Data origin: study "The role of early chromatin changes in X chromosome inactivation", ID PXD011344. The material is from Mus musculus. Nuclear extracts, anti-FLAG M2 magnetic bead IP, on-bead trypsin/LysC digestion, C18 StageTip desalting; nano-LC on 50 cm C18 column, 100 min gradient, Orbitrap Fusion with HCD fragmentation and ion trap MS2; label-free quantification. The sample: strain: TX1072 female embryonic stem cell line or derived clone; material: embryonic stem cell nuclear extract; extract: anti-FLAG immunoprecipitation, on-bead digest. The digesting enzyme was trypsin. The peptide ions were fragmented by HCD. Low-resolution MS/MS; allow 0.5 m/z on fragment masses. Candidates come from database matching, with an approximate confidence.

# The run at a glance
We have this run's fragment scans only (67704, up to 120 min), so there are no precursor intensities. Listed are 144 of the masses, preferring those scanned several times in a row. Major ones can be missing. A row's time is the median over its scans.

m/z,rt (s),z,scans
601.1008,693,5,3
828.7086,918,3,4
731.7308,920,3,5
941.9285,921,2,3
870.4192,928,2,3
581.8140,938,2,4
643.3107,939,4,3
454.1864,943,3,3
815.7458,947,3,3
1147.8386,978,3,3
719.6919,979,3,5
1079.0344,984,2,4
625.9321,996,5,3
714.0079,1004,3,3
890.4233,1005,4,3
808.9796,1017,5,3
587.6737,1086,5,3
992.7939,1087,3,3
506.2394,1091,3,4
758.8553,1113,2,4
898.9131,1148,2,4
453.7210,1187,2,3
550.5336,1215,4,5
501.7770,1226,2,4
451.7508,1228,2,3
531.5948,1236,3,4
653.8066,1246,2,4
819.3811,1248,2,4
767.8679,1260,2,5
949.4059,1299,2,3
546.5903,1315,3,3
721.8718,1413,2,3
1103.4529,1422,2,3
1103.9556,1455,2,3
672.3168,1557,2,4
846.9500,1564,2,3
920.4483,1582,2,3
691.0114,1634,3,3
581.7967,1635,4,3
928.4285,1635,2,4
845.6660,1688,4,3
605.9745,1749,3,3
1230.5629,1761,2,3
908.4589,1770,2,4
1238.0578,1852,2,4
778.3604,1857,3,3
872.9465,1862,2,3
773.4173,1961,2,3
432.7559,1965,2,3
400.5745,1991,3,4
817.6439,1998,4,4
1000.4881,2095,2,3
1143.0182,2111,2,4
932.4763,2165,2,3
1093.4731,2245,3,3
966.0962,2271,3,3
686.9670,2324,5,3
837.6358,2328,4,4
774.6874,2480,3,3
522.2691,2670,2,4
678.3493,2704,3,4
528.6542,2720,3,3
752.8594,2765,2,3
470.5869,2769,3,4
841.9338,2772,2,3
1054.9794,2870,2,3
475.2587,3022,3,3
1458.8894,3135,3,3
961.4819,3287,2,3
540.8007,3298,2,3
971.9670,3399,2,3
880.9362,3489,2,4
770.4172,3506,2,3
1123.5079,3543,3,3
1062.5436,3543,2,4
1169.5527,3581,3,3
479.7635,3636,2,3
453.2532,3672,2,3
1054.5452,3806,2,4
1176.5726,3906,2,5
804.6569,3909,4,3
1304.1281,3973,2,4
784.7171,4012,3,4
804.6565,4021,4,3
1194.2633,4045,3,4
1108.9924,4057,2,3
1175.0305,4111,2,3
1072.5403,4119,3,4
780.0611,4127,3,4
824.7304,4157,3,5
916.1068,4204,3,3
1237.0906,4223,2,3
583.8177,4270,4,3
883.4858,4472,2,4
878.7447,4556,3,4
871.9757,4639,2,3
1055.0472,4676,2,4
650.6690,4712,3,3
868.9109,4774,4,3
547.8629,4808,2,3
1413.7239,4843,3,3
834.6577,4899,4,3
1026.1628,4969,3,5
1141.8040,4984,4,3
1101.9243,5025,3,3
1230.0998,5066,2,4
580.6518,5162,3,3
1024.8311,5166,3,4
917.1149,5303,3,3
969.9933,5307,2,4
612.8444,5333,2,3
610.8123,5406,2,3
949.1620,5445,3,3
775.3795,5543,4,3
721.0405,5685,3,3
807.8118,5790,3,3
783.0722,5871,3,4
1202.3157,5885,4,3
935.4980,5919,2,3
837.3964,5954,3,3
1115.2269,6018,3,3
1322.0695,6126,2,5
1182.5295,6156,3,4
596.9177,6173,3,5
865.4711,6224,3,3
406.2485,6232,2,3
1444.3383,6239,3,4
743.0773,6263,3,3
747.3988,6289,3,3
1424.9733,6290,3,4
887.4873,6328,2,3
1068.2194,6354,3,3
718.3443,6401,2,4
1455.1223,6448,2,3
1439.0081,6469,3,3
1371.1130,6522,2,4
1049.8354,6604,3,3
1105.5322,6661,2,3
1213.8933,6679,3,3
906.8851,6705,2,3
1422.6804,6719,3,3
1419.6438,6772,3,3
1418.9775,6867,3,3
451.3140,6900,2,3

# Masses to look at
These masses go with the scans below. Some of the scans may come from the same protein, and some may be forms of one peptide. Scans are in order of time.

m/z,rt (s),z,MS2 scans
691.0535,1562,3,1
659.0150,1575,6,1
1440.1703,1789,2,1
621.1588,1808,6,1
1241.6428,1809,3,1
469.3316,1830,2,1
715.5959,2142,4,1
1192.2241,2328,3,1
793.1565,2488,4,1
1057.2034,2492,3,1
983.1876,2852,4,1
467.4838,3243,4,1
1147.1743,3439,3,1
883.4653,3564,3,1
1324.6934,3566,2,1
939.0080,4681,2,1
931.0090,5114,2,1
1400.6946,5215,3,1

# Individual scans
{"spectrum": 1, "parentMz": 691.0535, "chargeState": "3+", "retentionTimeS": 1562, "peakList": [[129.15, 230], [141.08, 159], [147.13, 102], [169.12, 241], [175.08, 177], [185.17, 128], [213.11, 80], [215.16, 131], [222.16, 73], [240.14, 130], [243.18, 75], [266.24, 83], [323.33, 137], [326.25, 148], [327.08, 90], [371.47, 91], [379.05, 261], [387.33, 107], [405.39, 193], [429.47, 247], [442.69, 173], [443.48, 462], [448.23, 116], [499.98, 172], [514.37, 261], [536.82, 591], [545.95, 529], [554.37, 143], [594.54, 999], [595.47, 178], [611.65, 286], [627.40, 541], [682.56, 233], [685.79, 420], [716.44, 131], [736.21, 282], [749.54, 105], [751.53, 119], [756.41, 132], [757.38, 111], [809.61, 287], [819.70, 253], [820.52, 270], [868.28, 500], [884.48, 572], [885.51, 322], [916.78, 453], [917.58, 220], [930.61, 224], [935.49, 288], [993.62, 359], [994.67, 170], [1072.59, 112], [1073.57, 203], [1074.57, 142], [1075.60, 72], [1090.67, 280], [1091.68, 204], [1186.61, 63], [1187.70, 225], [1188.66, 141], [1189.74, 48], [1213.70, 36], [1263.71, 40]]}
Hits:
1) APAPPPPQQPPPSPVVPNRK - 0.99
Matched peaks: y1-H2O 129.15 | a2 141.08 | y1 147.13 | b2 169.12 | b3-H2O 222.16 | b3 240.14 | y7(2+) 405.39 | y4 514.37 | y10-H2O(2+) 536.82 | y10(2+) 545.95 | y11(2+) 594.54 | y17(3+) 611.65 | b8 756.41 | y7 809.61 | y15(2+) 819.70 | y16(2+) 868.28 | b9 884.48 | b9+i 885.51 | y17(2+) 916.78 | y9 993.62 | y9+i 994.67 | y10 1090.67 | y10+i 1091.68 | y11 1187.70 | y11+i 1188.66

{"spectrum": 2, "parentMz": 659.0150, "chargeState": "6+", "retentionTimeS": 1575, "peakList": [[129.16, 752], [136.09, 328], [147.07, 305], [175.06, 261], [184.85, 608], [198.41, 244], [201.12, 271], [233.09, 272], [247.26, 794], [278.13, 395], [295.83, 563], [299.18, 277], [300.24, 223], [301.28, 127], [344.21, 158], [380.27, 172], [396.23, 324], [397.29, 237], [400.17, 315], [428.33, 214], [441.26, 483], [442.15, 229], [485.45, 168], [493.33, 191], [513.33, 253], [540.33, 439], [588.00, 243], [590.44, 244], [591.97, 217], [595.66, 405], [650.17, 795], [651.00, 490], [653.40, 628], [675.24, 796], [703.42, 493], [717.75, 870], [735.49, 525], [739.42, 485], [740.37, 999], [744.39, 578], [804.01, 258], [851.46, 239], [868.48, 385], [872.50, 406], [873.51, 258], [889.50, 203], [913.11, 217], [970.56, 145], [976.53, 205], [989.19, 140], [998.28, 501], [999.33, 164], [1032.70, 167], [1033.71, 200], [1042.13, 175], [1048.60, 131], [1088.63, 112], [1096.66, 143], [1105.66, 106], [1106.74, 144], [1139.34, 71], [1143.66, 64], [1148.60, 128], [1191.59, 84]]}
Hits:
1) ARAPPPPGKPAAQNVHSEQKLPHDATLGSQQSLVYMK - 0.99
Matched peaks: y1-H2O 129.16 | Y immonium 136.09 | y1 147.07 | b5(2+) 247.26 | y2 278.13 | b6(2+) 295.83 | b3 299.18 | b7(2+) 344.21 | b4 396.23 | y3 441.26 | b10(2+) 485.45 | b5 493.33 | y4 540.33 | b6 590.44 | y5 653.40 | y6 740.37 | b8 744.39 | b23(3+) 804.01 | y7-NH3 851.46 | y7 868.48 | b9 872.50 | b9+i 873.51 | y26(3+) 970.56

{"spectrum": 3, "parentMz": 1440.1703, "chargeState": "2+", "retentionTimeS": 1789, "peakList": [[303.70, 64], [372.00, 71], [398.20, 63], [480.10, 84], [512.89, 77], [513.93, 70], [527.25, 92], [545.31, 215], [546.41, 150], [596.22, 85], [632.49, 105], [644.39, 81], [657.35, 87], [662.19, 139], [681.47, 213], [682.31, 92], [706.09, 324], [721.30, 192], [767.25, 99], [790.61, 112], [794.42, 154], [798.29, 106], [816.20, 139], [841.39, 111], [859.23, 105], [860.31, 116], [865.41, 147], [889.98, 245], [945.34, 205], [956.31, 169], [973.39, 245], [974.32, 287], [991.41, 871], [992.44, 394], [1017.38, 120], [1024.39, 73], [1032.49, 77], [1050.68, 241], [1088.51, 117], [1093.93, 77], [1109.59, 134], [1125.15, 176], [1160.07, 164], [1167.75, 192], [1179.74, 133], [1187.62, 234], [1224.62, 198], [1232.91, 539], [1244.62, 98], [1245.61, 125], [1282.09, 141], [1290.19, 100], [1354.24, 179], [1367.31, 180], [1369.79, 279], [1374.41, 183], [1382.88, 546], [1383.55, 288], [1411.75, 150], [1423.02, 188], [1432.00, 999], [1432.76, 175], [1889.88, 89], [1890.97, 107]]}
Hits:
1) DGKDESSNSAPPPWSHHGQALGGSYGLK - 0.99
Matched peaks: b4-H2O 398.20 | b5-H2O 527.25 | b5 545.31 | y7 681.47 | y7+i 682.31 | y14(2+) 706.09 | y15-H2O(2+) 790.61 | y8 794.42 | y9 865.41 | y18(2+) 945.34 | b10-H2O 973.39 | b10-NH3 974.32 | b10 991.41 | b10+i 992.44 | y20(2+) 1024.39 | y11-H2O 1032.49 | y11 1050.68 | b11 1088.51 | y12 1187.62 | y24(2+) 1232.91 | y25(2+) 1290.19 | y26(2+) 1354.24 | b27(2+) 1367.31 | y27(2+) 1382.88 | y14 1411.75

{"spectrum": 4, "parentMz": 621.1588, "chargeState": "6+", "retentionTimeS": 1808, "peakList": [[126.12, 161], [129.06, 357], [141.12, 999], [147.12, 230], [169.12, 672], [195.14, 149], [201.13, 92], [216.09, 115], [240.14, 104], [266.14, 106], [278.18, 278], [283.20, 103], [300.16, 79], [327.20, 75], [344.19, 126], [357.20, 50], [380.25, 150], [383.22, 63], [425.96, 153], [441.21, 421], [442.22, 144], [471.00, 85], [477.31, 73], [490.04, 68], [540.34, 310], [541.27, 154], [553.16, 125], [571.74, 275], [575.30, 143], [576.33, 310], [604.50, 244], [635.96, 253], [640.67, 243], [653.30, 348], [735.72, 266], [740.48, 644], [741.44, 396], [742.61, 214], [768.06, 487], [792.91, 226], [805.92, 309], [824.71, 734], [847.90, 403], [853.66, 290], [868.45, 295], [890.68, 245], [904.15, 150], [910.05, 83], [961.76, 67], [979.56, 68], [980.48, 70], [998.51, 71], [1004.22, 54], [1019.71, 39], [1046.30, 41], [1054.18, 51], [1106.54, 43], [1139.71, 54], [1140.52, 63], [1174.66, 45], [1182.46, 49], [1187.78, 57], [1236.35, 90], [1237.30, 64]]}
Against scan 2, this peptide measures about 227.14 Da lighter. The peaks in common include scan 2's y1, y2, y3, y4, y5, y6 and y7. Shifted by that mass: that scan's b4 to 169.12 (b2 here), b5 to 266.14 (b3 here).
Hits:
1) APPPPGKPAAQNVHSEQKLPHDATLGSQQSLVYMK - 0.90
Matched peaks: y1-H2O 129.06 | a2 141.12 | y1 147.12 | b2 169.12 | b3 266.14 | y2 278.18 | y5(2+) 327.20 | y3 441.21 | y4 540.34 | y5 653.30 | y6 740.48 | y6+i 741.44 | y7 868.45 | y8-NH3 979.56 | y10 1140.52

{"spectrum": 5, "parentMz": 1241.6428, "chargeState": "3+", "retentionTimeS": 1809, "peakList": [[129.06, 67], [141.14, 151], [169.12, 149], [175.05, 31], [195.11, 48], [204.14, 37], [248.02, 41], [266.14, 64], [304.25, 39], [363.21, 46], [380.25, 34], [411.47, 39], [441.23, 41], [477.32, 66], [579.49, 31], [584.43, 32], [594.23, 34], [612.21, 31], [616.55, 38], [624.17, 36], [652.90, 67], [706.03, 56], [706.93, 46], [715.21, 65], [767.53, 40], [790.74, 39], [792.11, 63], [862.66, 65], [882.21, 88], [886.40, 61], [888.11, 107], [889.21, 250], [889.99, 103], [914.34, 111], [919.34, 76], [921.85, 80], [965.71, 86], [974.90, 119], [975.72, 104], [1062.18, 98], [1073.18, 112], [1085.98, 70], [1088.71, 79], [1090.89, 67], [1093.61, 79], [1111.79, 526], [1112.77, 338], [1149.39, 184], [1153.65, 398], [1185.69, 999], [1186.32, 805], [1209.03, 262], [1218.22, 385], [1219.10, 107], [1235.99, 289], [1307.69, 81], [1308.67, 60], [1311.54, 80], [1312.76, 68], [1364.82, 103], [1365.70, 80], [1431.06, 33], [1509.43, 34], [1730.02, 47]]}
Hits:
1) APPPPGKPAAQNVHSEQKLPHDATLGSQQSLVYMK as its M+1 isotope - 0.50
Matched peaks: y1-H2O 129.06 | a2 141.14 | b2 169.12 | b3-H2O 248.02 | b3 266.14 | b4 363.21 | y3 441.23 | y16(2+) 888.11 | b19-H2O(2+) 965.71 | b19(2+) 974.90 | b22(2+) 1149.39 | y33(3+) 1185.69 | b26-H2O(2+) or b26-NH3(2+) 1311.54

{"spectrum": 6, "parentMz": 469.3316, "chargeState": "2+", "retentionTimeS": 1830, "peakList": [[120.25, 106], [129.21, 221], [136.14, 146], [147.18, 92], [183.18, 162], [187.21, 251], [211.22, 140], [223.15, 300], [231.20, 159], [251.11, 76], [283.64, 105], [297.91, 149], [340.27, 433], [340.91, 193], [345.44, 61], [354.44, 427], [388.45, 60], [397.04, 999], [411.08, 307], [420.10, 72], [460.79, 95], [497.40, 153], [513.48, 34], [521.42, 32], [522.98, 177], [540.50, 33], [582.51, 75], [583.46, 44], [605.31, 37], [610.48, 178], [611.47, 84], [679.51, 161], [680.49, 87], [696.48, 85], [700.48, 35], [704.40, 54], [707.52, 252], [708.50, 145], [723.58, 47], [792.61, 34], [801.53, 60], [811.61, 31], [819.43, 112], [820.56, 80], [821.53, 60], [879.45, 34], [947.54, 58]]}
Hits:
1) LRKVPLLV - 0.90
Matched peaks: y2 231.20 | b5(2+) 297.91 | b6(2+) 354.44 | b7(2+) 411.08 | b4 497.40 | y5 540.50 | a6 679.51 | b6 707.52 | b6+i 708.50 | a7 792.61

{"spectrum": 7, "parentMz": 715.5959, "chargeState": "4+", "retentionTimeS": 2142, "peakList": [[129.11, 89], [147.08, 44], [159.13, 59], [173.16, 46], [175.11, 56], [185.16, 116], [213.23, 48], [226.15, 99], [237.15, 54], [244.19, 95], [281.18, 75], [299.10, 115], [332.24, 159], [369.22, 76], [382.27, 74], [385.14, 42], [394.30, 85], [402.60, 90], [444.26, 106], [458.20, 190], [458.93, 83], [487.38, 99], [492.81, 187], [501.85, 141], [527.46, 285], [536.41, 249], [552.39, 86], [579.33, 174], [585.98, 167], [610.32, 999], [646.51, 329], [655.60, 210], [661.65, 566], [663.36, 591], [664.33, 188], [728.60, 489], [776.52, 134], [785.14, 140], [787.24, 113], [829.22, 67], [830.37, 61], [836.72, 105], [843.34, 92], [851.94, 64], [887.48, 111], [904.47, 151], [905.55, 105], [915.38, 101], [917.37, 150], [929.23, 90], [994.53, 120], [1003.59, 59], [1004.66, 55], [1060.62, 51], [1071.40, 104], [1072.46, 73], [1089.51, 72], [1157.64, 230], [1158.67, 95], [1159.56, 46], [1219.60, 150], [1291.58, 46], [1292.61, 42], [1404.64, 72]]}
Hits:
1) [Gln->pyro-Glu]-QHEHGTNQSSVCLPSNPGVQLPAGGHPK - 0.99
Matched peaks: y1-H2O 129.11 | y1 147.08 | y2-H2O 226.15 | y2 244.19 | y7(2+) 332.24 | b7(2+) 394.30 | b8(2+) 458.20 | b9(2+) 501.85 | y12(2+) 579.33 | b12(2+) 646.51 | y7 663.36 | y7+i 664.33 | y15(2+) 728.60 | y8 776.52 | y16(2+) 785.14 | b7 787.24 | y17(2+) 836.72 | b16-NH3(2+) or b16-H2O(2+) 843.34 | b16(2+) 851.94 | y9-NH3 887.48 | y9 904.47 | y9+i 905.55 | b8 915.38 | b18(2+) or y19(2+) 929.23 | y10 1003.59 | y11 1060.62 | b10-H2O 1071.40 | b10 1089.51 | y12 1157.64 | y12+i 1158.67 | b12 1291.58 | b12+i 1292.61 | b13 1404.64

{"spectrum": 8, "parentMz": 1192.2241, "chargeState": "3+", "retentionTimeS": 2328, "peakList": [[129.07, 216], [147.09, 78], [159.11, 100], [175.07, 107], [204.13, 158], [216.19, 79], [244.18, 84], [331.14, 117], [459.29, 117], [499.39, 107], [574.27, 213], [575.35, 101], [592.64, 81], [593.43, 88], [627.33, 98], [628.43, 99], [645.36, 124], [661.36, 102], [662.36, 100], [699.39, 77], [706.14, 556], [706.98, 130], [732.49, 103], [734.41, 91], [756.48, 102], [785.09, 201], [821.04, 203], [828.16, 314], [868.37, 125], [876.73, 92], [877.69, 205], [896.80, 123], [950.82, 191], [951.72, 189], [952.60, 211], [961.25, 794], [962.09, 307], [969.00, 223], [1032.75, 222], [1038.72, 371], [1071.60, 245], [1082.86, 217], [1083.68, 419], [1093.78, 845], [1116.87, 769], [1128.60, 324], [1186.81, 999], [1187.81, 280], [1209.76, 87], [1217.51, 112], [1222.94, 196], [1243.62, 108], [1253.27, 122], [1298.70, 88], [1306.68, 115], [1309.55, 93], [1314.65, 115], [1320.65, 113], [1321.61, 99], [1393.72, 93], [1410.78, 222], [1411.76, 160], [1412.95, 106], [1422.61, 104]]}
Hits:
1) SKDKWSTDQEDGSDQDLAGTPELGPQKSPSWGK - 0.99
Matched peaks: y1-H2O 129.07 | y1 147.09 | W immonium 159.11 | y2 204.13 | b2 216.19 | b3 331.14 | b4 or y4-H2O 459.29 | y5 574.27 | y5+i 575.35 | b5-H2O 627.33 | b5-NH3 628.43 | b5 645.36 | y6 661.36 | y13(2+) 706.14 | b6 732.49 | y14(2+) 756.48 | y15(2+) or y23-H2O(3+) 785.09 | y25(3+) or y17(2+) 876.73 | b19(2+) 1032.75 | y10 1071.60 | b23-H2O(2+) 1243.62 | b11 1320.65 | b11+i 1321.61 | b26(2+) or y13-NH3 1393.72 | y13 1410.78 | y13+i 1411.76 | y27(2+) 1422.61

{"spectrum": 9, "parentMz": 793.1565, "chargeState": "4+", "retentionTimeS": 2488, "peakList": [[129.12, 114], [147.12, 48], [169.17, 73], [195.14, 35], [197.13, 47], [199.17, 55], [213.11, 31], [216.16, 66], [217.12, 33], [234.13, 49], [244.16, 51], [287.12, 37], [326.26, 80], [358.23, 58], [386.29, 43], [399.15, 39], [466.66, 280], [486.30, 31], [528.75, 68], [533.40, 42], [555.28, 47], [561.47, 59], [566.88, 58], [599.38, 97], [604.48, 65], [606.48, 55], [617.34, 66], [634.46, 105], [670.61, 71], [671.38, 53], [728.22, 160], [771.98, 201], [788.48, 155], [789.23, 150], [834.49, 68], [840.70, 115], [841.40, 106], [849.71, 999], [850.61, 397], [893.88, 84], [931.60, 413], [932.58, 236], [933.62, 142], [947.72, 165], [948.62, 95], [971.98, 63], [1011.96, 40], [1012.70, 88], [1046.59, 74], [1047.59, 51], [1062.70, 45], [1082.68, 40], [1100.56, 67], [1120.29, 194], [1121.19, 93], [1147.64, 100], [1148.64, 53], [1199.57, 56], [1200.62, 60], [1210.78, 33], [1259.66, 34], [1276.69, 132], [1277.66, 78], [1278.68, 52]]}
Hits:
1) KRNQPTLANTSENENPVETDPTVTSLVSK - 0.99
Matched peaks: y1-H2O 129.12 | y1 147.12 | y2-H2O 216.16 | y2 234.13 | b3 399.15 | y9(2+) 466.66 | y5 533.40 | b16(3+) 599.38 | y6-NH3 617.34 | y6 634.46 | b13(2+) or y14-H2O(2+) 728.22 | y8 834.49 | b15(2+) 849.71 | y9 931.60 | y9+i 932.58 | b17(2+) 947.72 | b18(2+) 1011.96 | y10 1046.59 | y10+i 1047.59 | b19(2+) 1062.70 | b20(2+) 1120.29 | y11 1147.64 | y11+i 1148.64 | y12 1276.69 | y12+i 1277.66

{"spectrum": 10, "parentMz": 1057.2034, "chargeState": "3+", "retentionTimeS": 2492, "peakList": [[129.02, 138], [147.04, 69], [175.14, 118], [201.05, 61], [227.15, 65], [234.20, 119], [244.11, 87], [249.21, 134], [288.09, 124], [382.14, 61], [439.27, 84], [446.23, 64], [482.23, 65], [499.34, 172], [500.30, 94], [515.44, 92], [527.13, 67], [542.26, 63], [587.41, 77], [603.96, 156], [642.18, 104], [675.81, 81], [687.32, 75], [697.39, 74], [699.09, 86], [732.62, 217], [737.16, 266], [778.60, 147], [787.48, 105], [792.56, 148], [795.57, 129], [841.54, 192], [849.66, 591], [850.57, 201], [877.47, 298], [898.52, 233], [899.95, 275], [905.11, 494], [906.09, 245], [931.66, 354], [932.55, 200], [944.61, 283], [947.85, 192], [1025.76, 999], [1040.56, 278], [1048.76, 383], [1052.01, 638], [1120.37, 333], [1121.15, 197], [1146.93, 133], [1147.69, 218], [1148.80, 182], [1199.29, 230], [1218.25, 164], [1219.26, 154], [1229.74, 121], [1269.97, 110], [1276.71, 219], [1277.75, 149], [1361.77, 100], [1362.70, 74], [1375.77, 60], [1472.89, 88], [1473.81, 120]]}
Same neutral mass as scan 9, at another charge and at about the same time. Recurring here: that scan's b15(2+), b17(2+), b20(2+), y1, y2, y9, y11 and y12.
Hits:
1) KRNQPTLANTSENENPVETDPTVTSLVSK - 0.90
Matched peaks: y1 147.04 | y2 234.20 | b3-NH3 382.14 | y4 446.23 | a4 499.34 | y5-H2O 515.44 | b4 527.13 | a6 697.39 | y14(2+) 737.16 | b14(2+) 792.56 | b15(2+) 849.66 | y9 931.66 | y9+i 932.55 | b17(2+) 947.85 | b20(2+) 1120.37 | y11 1147.69 | y11+i 1148.80 | y12 1276.71 | y12+i 1277.75 | y13 1375.77 | y14 1472.89

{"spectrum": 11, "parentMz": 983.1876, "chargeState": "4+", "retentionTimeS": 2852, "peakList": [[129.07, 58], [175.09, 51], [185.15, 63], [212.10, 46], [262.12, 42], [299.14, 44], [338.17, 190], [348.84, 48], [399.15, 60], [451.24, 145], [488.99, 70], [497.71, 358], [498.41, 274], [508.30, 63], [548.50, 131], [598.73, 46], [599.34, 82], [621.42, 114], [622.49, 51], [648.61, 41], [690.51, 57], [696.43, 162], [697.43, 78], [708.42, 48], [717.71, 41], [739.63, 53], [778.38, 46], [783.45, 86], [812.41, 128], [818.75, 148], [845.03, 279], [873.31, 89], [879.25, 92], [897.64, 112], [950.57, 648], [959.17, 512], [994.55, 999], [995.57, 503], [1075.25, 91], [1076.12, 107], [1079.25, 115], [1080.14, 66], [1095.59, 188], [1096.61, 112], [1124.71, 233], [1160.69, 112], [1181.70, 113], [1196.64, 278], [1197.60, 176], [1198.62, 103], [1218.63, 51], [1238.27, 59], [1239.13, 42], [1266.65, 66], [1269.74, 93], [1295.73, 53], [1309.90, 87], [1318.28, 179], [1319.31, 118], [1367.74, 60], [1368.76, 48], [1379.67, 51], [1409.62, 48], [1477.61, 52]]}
Hits:
1) AEHLGLSGADS[Phospho]DEDPAKSASGGDLNGCVTTPNSPSLHSR - 0.40
2) AEHLGLS[Phospho]GADSDEDPAKSASGGDLNGCVTTPNSPSLHSR - 0.30
3) AEHLGLSGADSDEDPAKS[Phospho]ASGGDLNGCVTTPNSPSLHSR - 0.10
4) AEHLGLSGADSDEDPAKSAS[Phospho]GGDLNGCVTTPNSPSLHSR - 0.05
Matched peaks, assuming the first: y1 175.09 | y2 262.12 | b3 338.17 | y6(2+) 348.84 | y3 399.15 | b4 451.24 | y9(2+) 497.71 | b5 508.30 | y10(2+) 548.50 | y5 599.34 | b6 621.42 | b6+i 622.49 | y12(2+) 648.61 | y6 696.43 | y6+i 697.43 | b7 708.42 | y7 783.45 | b26-H3PO4(3+) or y25-H2O(3+) 812.41 | y25(3+) 818.75 | b26(3+) 845.03 | b27(3+) 879.25 | y8 897.64 | p-H3PO4(4+) 959.17 | y9 994.55 | y9+i 995.57 | y22(2+) 1079.25 | y10 1095.59 | y10+i 1096.61 | b23(2+) 1124.71 | y35(3+) 1160.69 | y11 1196.64 | y11+i 1197.60 | b26(2+) 1266.65 | y12 1295.73 | b27(2+) 1318.28 | b28(2+) 1367.74 | b14-H3PO4 1379.67 | b14 1477.61

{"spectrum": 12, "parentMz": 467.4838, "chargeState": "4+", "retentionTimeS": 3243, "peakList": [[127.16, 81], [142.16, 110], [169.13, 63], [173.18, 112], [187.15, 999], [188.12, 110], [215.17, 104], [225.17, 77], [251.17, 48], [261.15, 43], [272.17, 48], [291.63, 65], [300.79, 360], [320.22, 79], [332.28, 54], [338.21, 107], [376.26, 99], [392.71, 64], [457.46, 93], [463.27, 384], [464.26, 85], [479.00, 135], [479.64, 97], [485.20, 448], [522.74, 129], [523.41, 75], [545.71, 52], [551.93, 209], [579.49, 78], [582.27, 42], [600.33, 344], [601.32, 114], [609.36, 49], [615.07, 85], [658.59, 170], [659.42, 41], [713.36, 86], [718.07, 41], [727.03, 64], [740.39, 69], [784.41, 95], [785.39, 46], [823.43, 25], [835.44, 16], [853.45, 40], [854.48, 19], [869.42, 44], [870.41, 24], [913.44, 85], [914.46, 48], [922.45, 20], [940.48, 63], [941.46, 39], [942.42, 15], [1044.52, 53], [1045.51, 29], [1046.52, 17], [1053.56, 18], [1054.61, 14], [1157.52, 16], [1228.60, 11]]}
Hits:
1) DVSLHSALMEAIHSSGGR - 0.99
Matched peaks: a2 187.15 | b2 215.17 | y3-NH3 272.17 | y6(2+) 300.79 | b6(2+) 320.22 | y4 376.26 | y8(2+) 392.71 | y9(2+) 457.46 | y5 463.27 | y5+i 464.26 | y14(3+) 485.20 | y10(2+) or y15(3+) 522.74 | y16(3+) 551.93 | y11(2+) 579.49 | y6-H2O 582.27 | y6 600.33 | y6+i 601.32 | y12(2+) 615.07 | y13(2+) 658.59 | y7 713.36 | y14(2+) 727.03 | y8 784.41 | y8+i 785.39 | b8 823.43 | y9 913.44 | y9+i 914.46 | y10 1044.52 | y10+i 1045.51 | y11 1157.52 | y12 1228.60

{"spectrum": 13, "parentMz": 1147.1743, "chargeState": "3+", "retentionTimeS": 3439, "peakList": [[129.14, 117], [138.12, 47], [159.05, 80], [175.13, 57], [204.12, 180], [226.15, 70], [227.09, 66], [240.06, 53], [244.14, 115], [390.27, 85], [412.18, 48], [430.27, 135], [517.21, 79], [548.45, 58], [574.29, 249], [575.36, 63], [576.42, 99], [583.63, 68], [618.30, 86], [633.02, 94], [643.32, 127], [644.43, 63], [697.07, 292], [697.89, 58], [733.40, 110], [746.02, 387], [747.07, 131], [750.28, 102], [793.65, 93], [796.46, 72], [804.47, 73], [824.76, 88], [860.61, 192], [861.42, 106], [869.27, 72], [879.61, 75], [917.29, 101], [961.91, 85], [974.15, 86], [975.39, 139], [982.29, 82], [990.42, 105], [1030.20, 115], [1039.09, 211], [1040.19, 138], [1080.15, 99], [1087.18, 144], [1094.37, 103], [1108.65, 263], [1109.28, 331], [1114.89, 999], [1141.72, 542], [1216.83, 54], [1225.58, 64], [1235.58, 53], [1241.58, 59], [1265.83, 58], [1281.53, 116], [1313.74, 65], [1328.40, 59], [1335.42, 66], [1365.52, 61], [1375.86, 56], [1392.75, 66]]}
Hits:
1) DKWSTDQEDGSDQDLAGTPELGPQKS[Phospho]PSWGK - 0.95
Matched peaks: y1-H2O 129.14 | W immonium 159.05 | y2 204.12 | b2-H2O 226.15 | b2 244.14 | y3 390.27 | b3-H2O 412.18 | b3 430.27 | b4 517.21 | y5 574.29 | y5+i 575.36 | y10(2+) 576.42 | b5 618.30 | y11(2+) 633.02 | y6-H3PO4 643.32 | y6-H3PO4+i 644.43 | y13-H3PO4(2+) 697.07 | b6 733.40 | y13(2+) 746.02 | y14(2+) 796.46 | b14(2+) 804.47 | y15(2+) 824.76 | y16(2+) or y24(3+) 860.61 | y7 869.27 | y17(2+) 917.29 | b18(2+) or y27(3+) 975.39 | b8 990.42 | y20-H2O(2+) 1087.18 | y9 1094.37 | y30(3+) 1109.28 | p-H3PO4(3+) 1114.89 | y23(2+) 1225.58 | y24-NH3(2+) or y24-H2O(2+) 1281.53 | y13-H3PO4 1392.75

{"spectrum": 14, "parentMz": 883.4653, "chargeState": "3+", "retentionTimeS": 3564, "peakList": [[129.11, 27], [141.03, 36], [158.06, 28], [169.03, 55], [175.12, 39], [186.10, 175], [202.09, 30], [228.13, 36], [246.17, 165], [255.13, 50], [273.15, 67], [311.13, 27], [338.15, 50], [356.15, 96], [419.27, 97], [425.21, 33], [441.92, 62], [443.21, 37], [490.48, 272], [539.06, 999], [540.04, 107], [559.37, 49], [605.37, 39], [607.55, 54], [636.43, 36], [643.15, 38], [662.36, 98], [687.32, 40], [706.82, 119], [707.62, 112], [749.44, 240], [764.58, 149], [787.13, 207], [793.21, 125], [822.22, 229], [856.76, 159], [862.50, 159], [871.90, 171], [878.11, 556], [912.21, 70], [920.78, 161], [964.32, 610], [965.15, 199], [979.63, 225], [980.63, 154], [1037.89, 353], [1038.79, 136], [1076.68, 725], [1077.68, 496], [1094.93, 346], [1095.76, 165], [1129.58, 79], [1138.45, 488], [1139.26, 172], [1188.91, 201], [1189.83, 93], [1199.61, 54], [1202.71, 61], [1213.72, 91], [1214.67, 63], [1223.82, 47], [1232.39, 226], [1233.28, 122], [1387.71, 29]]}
Hits:
1) ANSTSNFSQALDKAHPPPLLLAEAR - 0.99
Matched peaks: b2-NH3 169.03 | y1 175.12 | b2 186.10 | y2-H2O 228.13 | y2 246.17 | b3-H2O 255.13 | b3 273.15 | b4-H2O 356.15 | y8(2+) 441.92 | b5-H2O 443.21 | y9(2+) 490.48 | y10(2+) 539.06 | y5 559.37 | y11(2+) 607.55 | y13(2+) 706.82 | y14(2+) 764.58 | b15(2+) 787.13 | y22(3+) 793.21 | y23(3+) 822.22 | y16(2+) 856.76 | y17(2+) 920.78 | y18(2+) 964.32 | y9 979.63 | y9+i 980.63 | y19(2+) 1037.89 | y10 1076.68 | y10+i 1077.68 | y20(2+) 1094.93 | y21(2+) 1138.45 | y22(2+) 1188.91 | y11 1213.72 | y11+i 1214.67 | y23(2+) 1232.39

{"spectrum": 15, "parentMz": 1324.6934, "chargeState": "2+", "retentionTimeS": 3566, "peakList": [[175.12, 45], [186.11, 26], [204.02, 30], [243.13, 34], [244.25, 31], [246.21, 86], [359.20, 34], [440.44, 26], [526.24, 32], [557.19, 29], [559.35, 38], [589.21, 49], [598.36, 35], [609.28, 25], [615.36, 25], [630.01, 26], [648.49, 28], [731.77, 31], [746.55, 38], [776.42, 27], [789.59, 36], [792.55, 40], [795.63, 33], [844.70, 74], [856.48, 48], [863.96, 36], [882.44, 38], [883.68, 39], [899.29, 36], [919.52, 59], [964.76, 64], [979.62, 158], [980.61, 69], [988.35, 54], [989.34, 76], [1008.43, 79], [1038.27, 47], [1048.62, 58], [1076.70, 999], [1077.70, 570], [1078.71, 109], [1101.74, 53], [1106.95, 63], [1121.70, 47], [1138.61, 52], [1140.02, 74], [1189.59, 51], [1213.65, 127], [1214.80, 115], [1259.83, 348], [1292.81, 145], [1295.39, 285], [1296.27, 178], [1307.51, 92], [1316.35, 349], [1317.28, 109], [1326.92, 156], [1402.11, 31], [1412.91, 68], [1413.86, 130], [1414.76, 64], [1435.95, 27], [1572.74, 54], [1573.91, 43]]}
The same neutral mass as scan 14, in a different charge state and at about the same time. Recurring here: scan 14's b2, y1, y2, y5, y9, y10, y11 and y16(2+).
Hits:
1) ANSTSNFSQALDKAHPPPLLLAEAR - 0.99
Matched peaks: y1 175.12 | b2 186.11 | y2 246.21 | b6-H2O 557.19 | y5 559.35 | y16(2+) 856.48 | y8 882.44 | b9-H2O 919.52 | y9 979.62 | b10 1008.43 | y10 1076.70 | y10+i 1077.70 | b11 1121.70 | y11 1213.65 | y11+i 1214.80 | y13 1412.91 | b15 1572.74 | b15+i 1573.91

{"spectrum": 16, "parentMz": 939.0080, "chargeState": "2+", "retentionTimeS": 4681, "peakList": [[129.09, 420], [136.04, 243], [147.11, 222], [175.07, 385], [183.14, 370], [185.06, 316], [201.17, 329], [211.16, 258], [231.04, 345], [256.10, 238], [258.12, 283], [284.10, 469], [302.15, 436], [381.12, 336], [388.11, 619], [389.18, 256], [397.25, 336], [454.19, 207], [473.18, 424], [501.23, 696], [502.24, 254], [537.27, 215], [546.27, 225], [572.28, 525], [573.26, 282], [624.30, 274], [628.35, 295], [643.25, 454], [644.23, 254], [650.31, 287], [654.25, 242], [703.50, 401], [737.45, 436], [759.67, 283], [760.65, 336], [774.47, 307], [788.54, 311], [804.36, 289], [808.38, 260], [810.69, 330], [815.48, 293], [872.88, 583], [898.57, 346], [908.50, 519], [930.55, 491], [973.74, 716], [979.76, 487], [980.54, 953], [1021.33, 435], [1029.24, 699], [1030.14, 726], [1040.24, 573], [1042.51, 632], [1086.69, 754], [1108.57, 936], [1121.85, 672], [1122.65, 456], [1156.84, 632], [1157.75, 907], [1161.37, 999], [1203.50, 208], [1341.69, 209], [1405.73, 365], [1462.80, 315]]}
Hits:
1) SLTLGPSLSLGNISGVSM[Oxidation]K - 0.99
Matched peaks: y1-H2O 129.09 | y1 147.11 | b2-H2O 183.14 | b2 201.17 | b3-H2O 284.10 | b3 302.15 | y3 381.12 | b4-H2O 397.25 | b5-H2O 454.19 | y5 537.27 | y6 624.30 | a7 628.35 | y14(2+) 703.50 | y7 737.45 | y16(2+) 788.54 | y9 908.50 | y11 1108.57 | y14 1405.73 | y15 1462.80

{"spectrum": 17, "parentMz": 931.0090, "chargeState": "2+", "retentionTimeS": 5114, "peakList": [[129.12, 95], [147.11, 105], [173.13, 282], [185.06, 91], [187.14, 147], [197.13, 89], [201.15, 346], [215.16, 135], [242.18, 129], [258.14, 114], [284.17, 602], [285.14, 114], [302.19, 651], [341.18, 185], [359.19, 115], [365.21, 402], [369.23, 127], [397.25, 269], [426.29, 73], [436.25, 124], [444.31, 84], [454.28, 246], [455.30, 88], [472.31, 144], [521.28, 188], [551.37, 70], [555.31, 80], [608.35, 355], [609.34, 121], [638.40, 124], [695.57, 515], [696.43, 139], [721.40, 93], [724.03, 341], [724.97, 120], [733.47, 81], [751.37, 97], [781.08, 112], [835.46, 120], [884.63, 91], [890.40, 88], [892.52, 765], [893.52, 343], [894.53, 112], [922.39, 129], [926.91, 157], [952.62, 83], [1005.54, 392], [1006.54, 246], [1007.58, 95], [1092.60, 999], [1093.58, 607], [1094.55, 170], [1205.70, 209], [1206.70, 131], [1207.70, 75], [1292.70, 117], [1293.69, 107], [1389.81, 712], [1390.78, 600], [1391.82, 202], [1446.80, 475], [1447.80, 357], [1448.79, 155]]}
Against scan 16, the neutral mass is about 16.00 Da lighter. Shared peaks include scan 16's b2, b3 and y1. Shifted by that mass: scan 16's y3 to 365.21, y5 to 521.28, y6 to 608.35, y7 to 721.40, y9 to 892.52.
Hits:
1) SLTLGPSLSLGNISGVSMK - 0.99
Matched peaks: y1-H2O 129.12 | y1 147.11 | a2 173.13 | b2 201.15 | b3-H2O 284.17 | b3 302.19 | y3 365.21 | b4-H2O 397.25 | a5 444.31 | b5-H2O 454.28 | b5-H2O+i 455.30 | b5 472.31 | y5 521.28 | b6-H2O 551.37 | y6 608.35 | y6+i 609.34 | b7-H2O 638.40 | y14(2+) 695.57 | y7 721.40 | y15(2+) 724.03 | b8-H2O 751.37 | y8 835.46 | y9 892.52 | y9+i 893.52 | y10 1005.54 | y10+i 1006.54 | y11 1092.60 | y11+i 1093.58 | y12 1205.70 | y12+i 1206.70 | y13 1292.70 | y13+i 1293.69 | y14 1389.81 | y14+i 1390.78 | y15 1446.80 | y15+i 1447.80

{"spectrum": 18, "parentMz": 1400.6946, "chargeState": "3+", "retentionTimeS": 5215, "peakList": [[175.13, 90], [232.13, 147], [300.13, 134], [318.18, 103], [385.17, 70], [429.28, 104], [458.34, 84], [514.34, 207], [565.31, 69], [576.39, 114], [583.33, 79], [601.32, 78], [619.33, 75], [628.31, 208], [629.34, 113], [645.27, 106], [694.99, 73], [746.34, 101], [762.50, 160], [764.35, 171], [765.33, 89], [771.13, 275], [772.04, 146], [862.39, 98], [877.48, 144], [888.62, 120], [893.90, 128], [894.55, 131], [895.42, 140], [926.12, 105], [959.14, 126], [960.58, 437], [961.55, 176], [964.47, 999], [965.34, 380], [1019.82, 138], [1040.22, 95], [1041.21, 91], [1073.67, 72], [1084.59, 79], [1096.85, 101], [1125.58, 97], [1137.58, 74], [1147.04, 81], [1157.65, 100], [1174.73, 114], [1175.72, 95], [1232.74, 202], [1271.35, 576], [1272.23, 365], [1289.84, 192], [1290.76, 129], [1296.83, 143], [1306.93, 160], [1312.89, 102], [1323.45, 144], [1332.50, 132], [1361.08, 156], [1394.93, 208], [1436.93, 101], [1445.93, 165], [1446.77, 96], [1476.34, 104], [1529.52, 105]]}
Hits:
1) ESTLTSYIILQTEEKPSSLSTDGQ[Deamidated]DADDTLPSSIFGPKK - 0.60
Matched peaks: b3-H2O 300.13 | b3 318.18 | y4 429.28 | b5-H2O 514.34 | y5 576.39 | b6-H2O 601.32 | b6 619.33 | b7-H2O 764.35 | b7-H2O+i 765.33 | b8-H2O 877.48 | b8 895.42 | y9 960.58 | y9+i 961.55 | y10 1073.67 | y11-NH3 1157.65 | y11 1174.73 | y11+i 1175.72 | y12 1289.84 | y12+i 1290.76 | y25(2+) or b24-H2O(2+) 1296.83 | y26(2+) 1361.08 | p-H2O(3+) 1394.93 | y28(2+) 1476.34

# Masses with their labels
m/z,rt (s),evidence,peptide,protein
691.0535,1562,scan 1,APAPPPPQQPPPSPVVPNRK,Cobl
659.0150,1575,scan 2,ARAPPPPGKPAAQNVHSEQKLPHDATLGSQQSLVYMK,Cobl
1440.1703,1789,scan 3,DGKDESSNSAPPPWSHHGQALGGSYGLK,Cobl
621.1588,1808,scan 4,APPPPGKPAAQNVHSEQKLPHDATLGSQQSLVYMK,Cobl
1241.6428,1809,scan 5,APPPPGKPAAQNVHSEQKLPHDATLGSQQSLVYMK as its M+1 isotope (only a guess),"Cobl, if the peptide is right"
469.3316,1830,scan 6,LRKVPLLV,Cobl
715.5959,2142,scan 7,[Gln->pyro-Glu]-QHEHGTNQSSVCLPSNPGVQLPAGGHPK,Cobl
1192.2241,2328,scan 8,SKDKWSTDQEDGSDQDLAGTPELGPQKSPSWGK,Cobl
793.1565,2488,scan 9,KRNQPTLANTSENENPVETDPTVTSLVSK,Cobl
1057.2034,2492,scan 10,KRNQPTLANTSENENPVETDPTVTSLVSK,Cobl
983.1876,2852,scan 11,AEHLGLSGADS[Phospho]DEDPAKSASGGDLNGCVTTPNSPSLHSR (site uncertain),Cobl
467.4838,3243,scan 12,DVSLHSALMEAIHSSGGR,Cobl
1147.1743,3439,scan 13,DKWSTDQEDGSDQDLAGTPELGPQKS[Phospho]PSWGK,Cobl
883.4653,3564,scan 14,ANSTSNFSQALDKAHPPPLLLAEAR,Cobl
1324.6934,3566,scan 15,ANSTSNFSQALDKAHPPPLLLAEAR,Cobl
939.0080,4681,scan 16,SLTLGPSLSLGNISGVSM[Oxidation]K,Cobl
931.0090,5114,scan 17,SLTLGPSLSLGNISGVSMK,Cobl
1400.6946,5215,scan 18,ESTLTSYIILQTEEKPSSLSTDGQ[Deamidated]DADDTLPSSIFGPKK (uncertain),"Cobl, if the peptide is right"

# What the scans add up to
- Scans 1, 2, 3, 4, 6, 7, 8, 9, 10, 11, 12, 13, 14, 15, 16 and 17: 13 peptides of Protein cordon-bleu (Cobl, Q5NBX1). These scans cover residues 19-55, 262-319, 360-379, 503-535, 684-712, 750-777, 1000-1027, 1082-1106, 1182-1199 and 1330-1337 of its 1337 residues. Scans 5 and 18 may belong here too.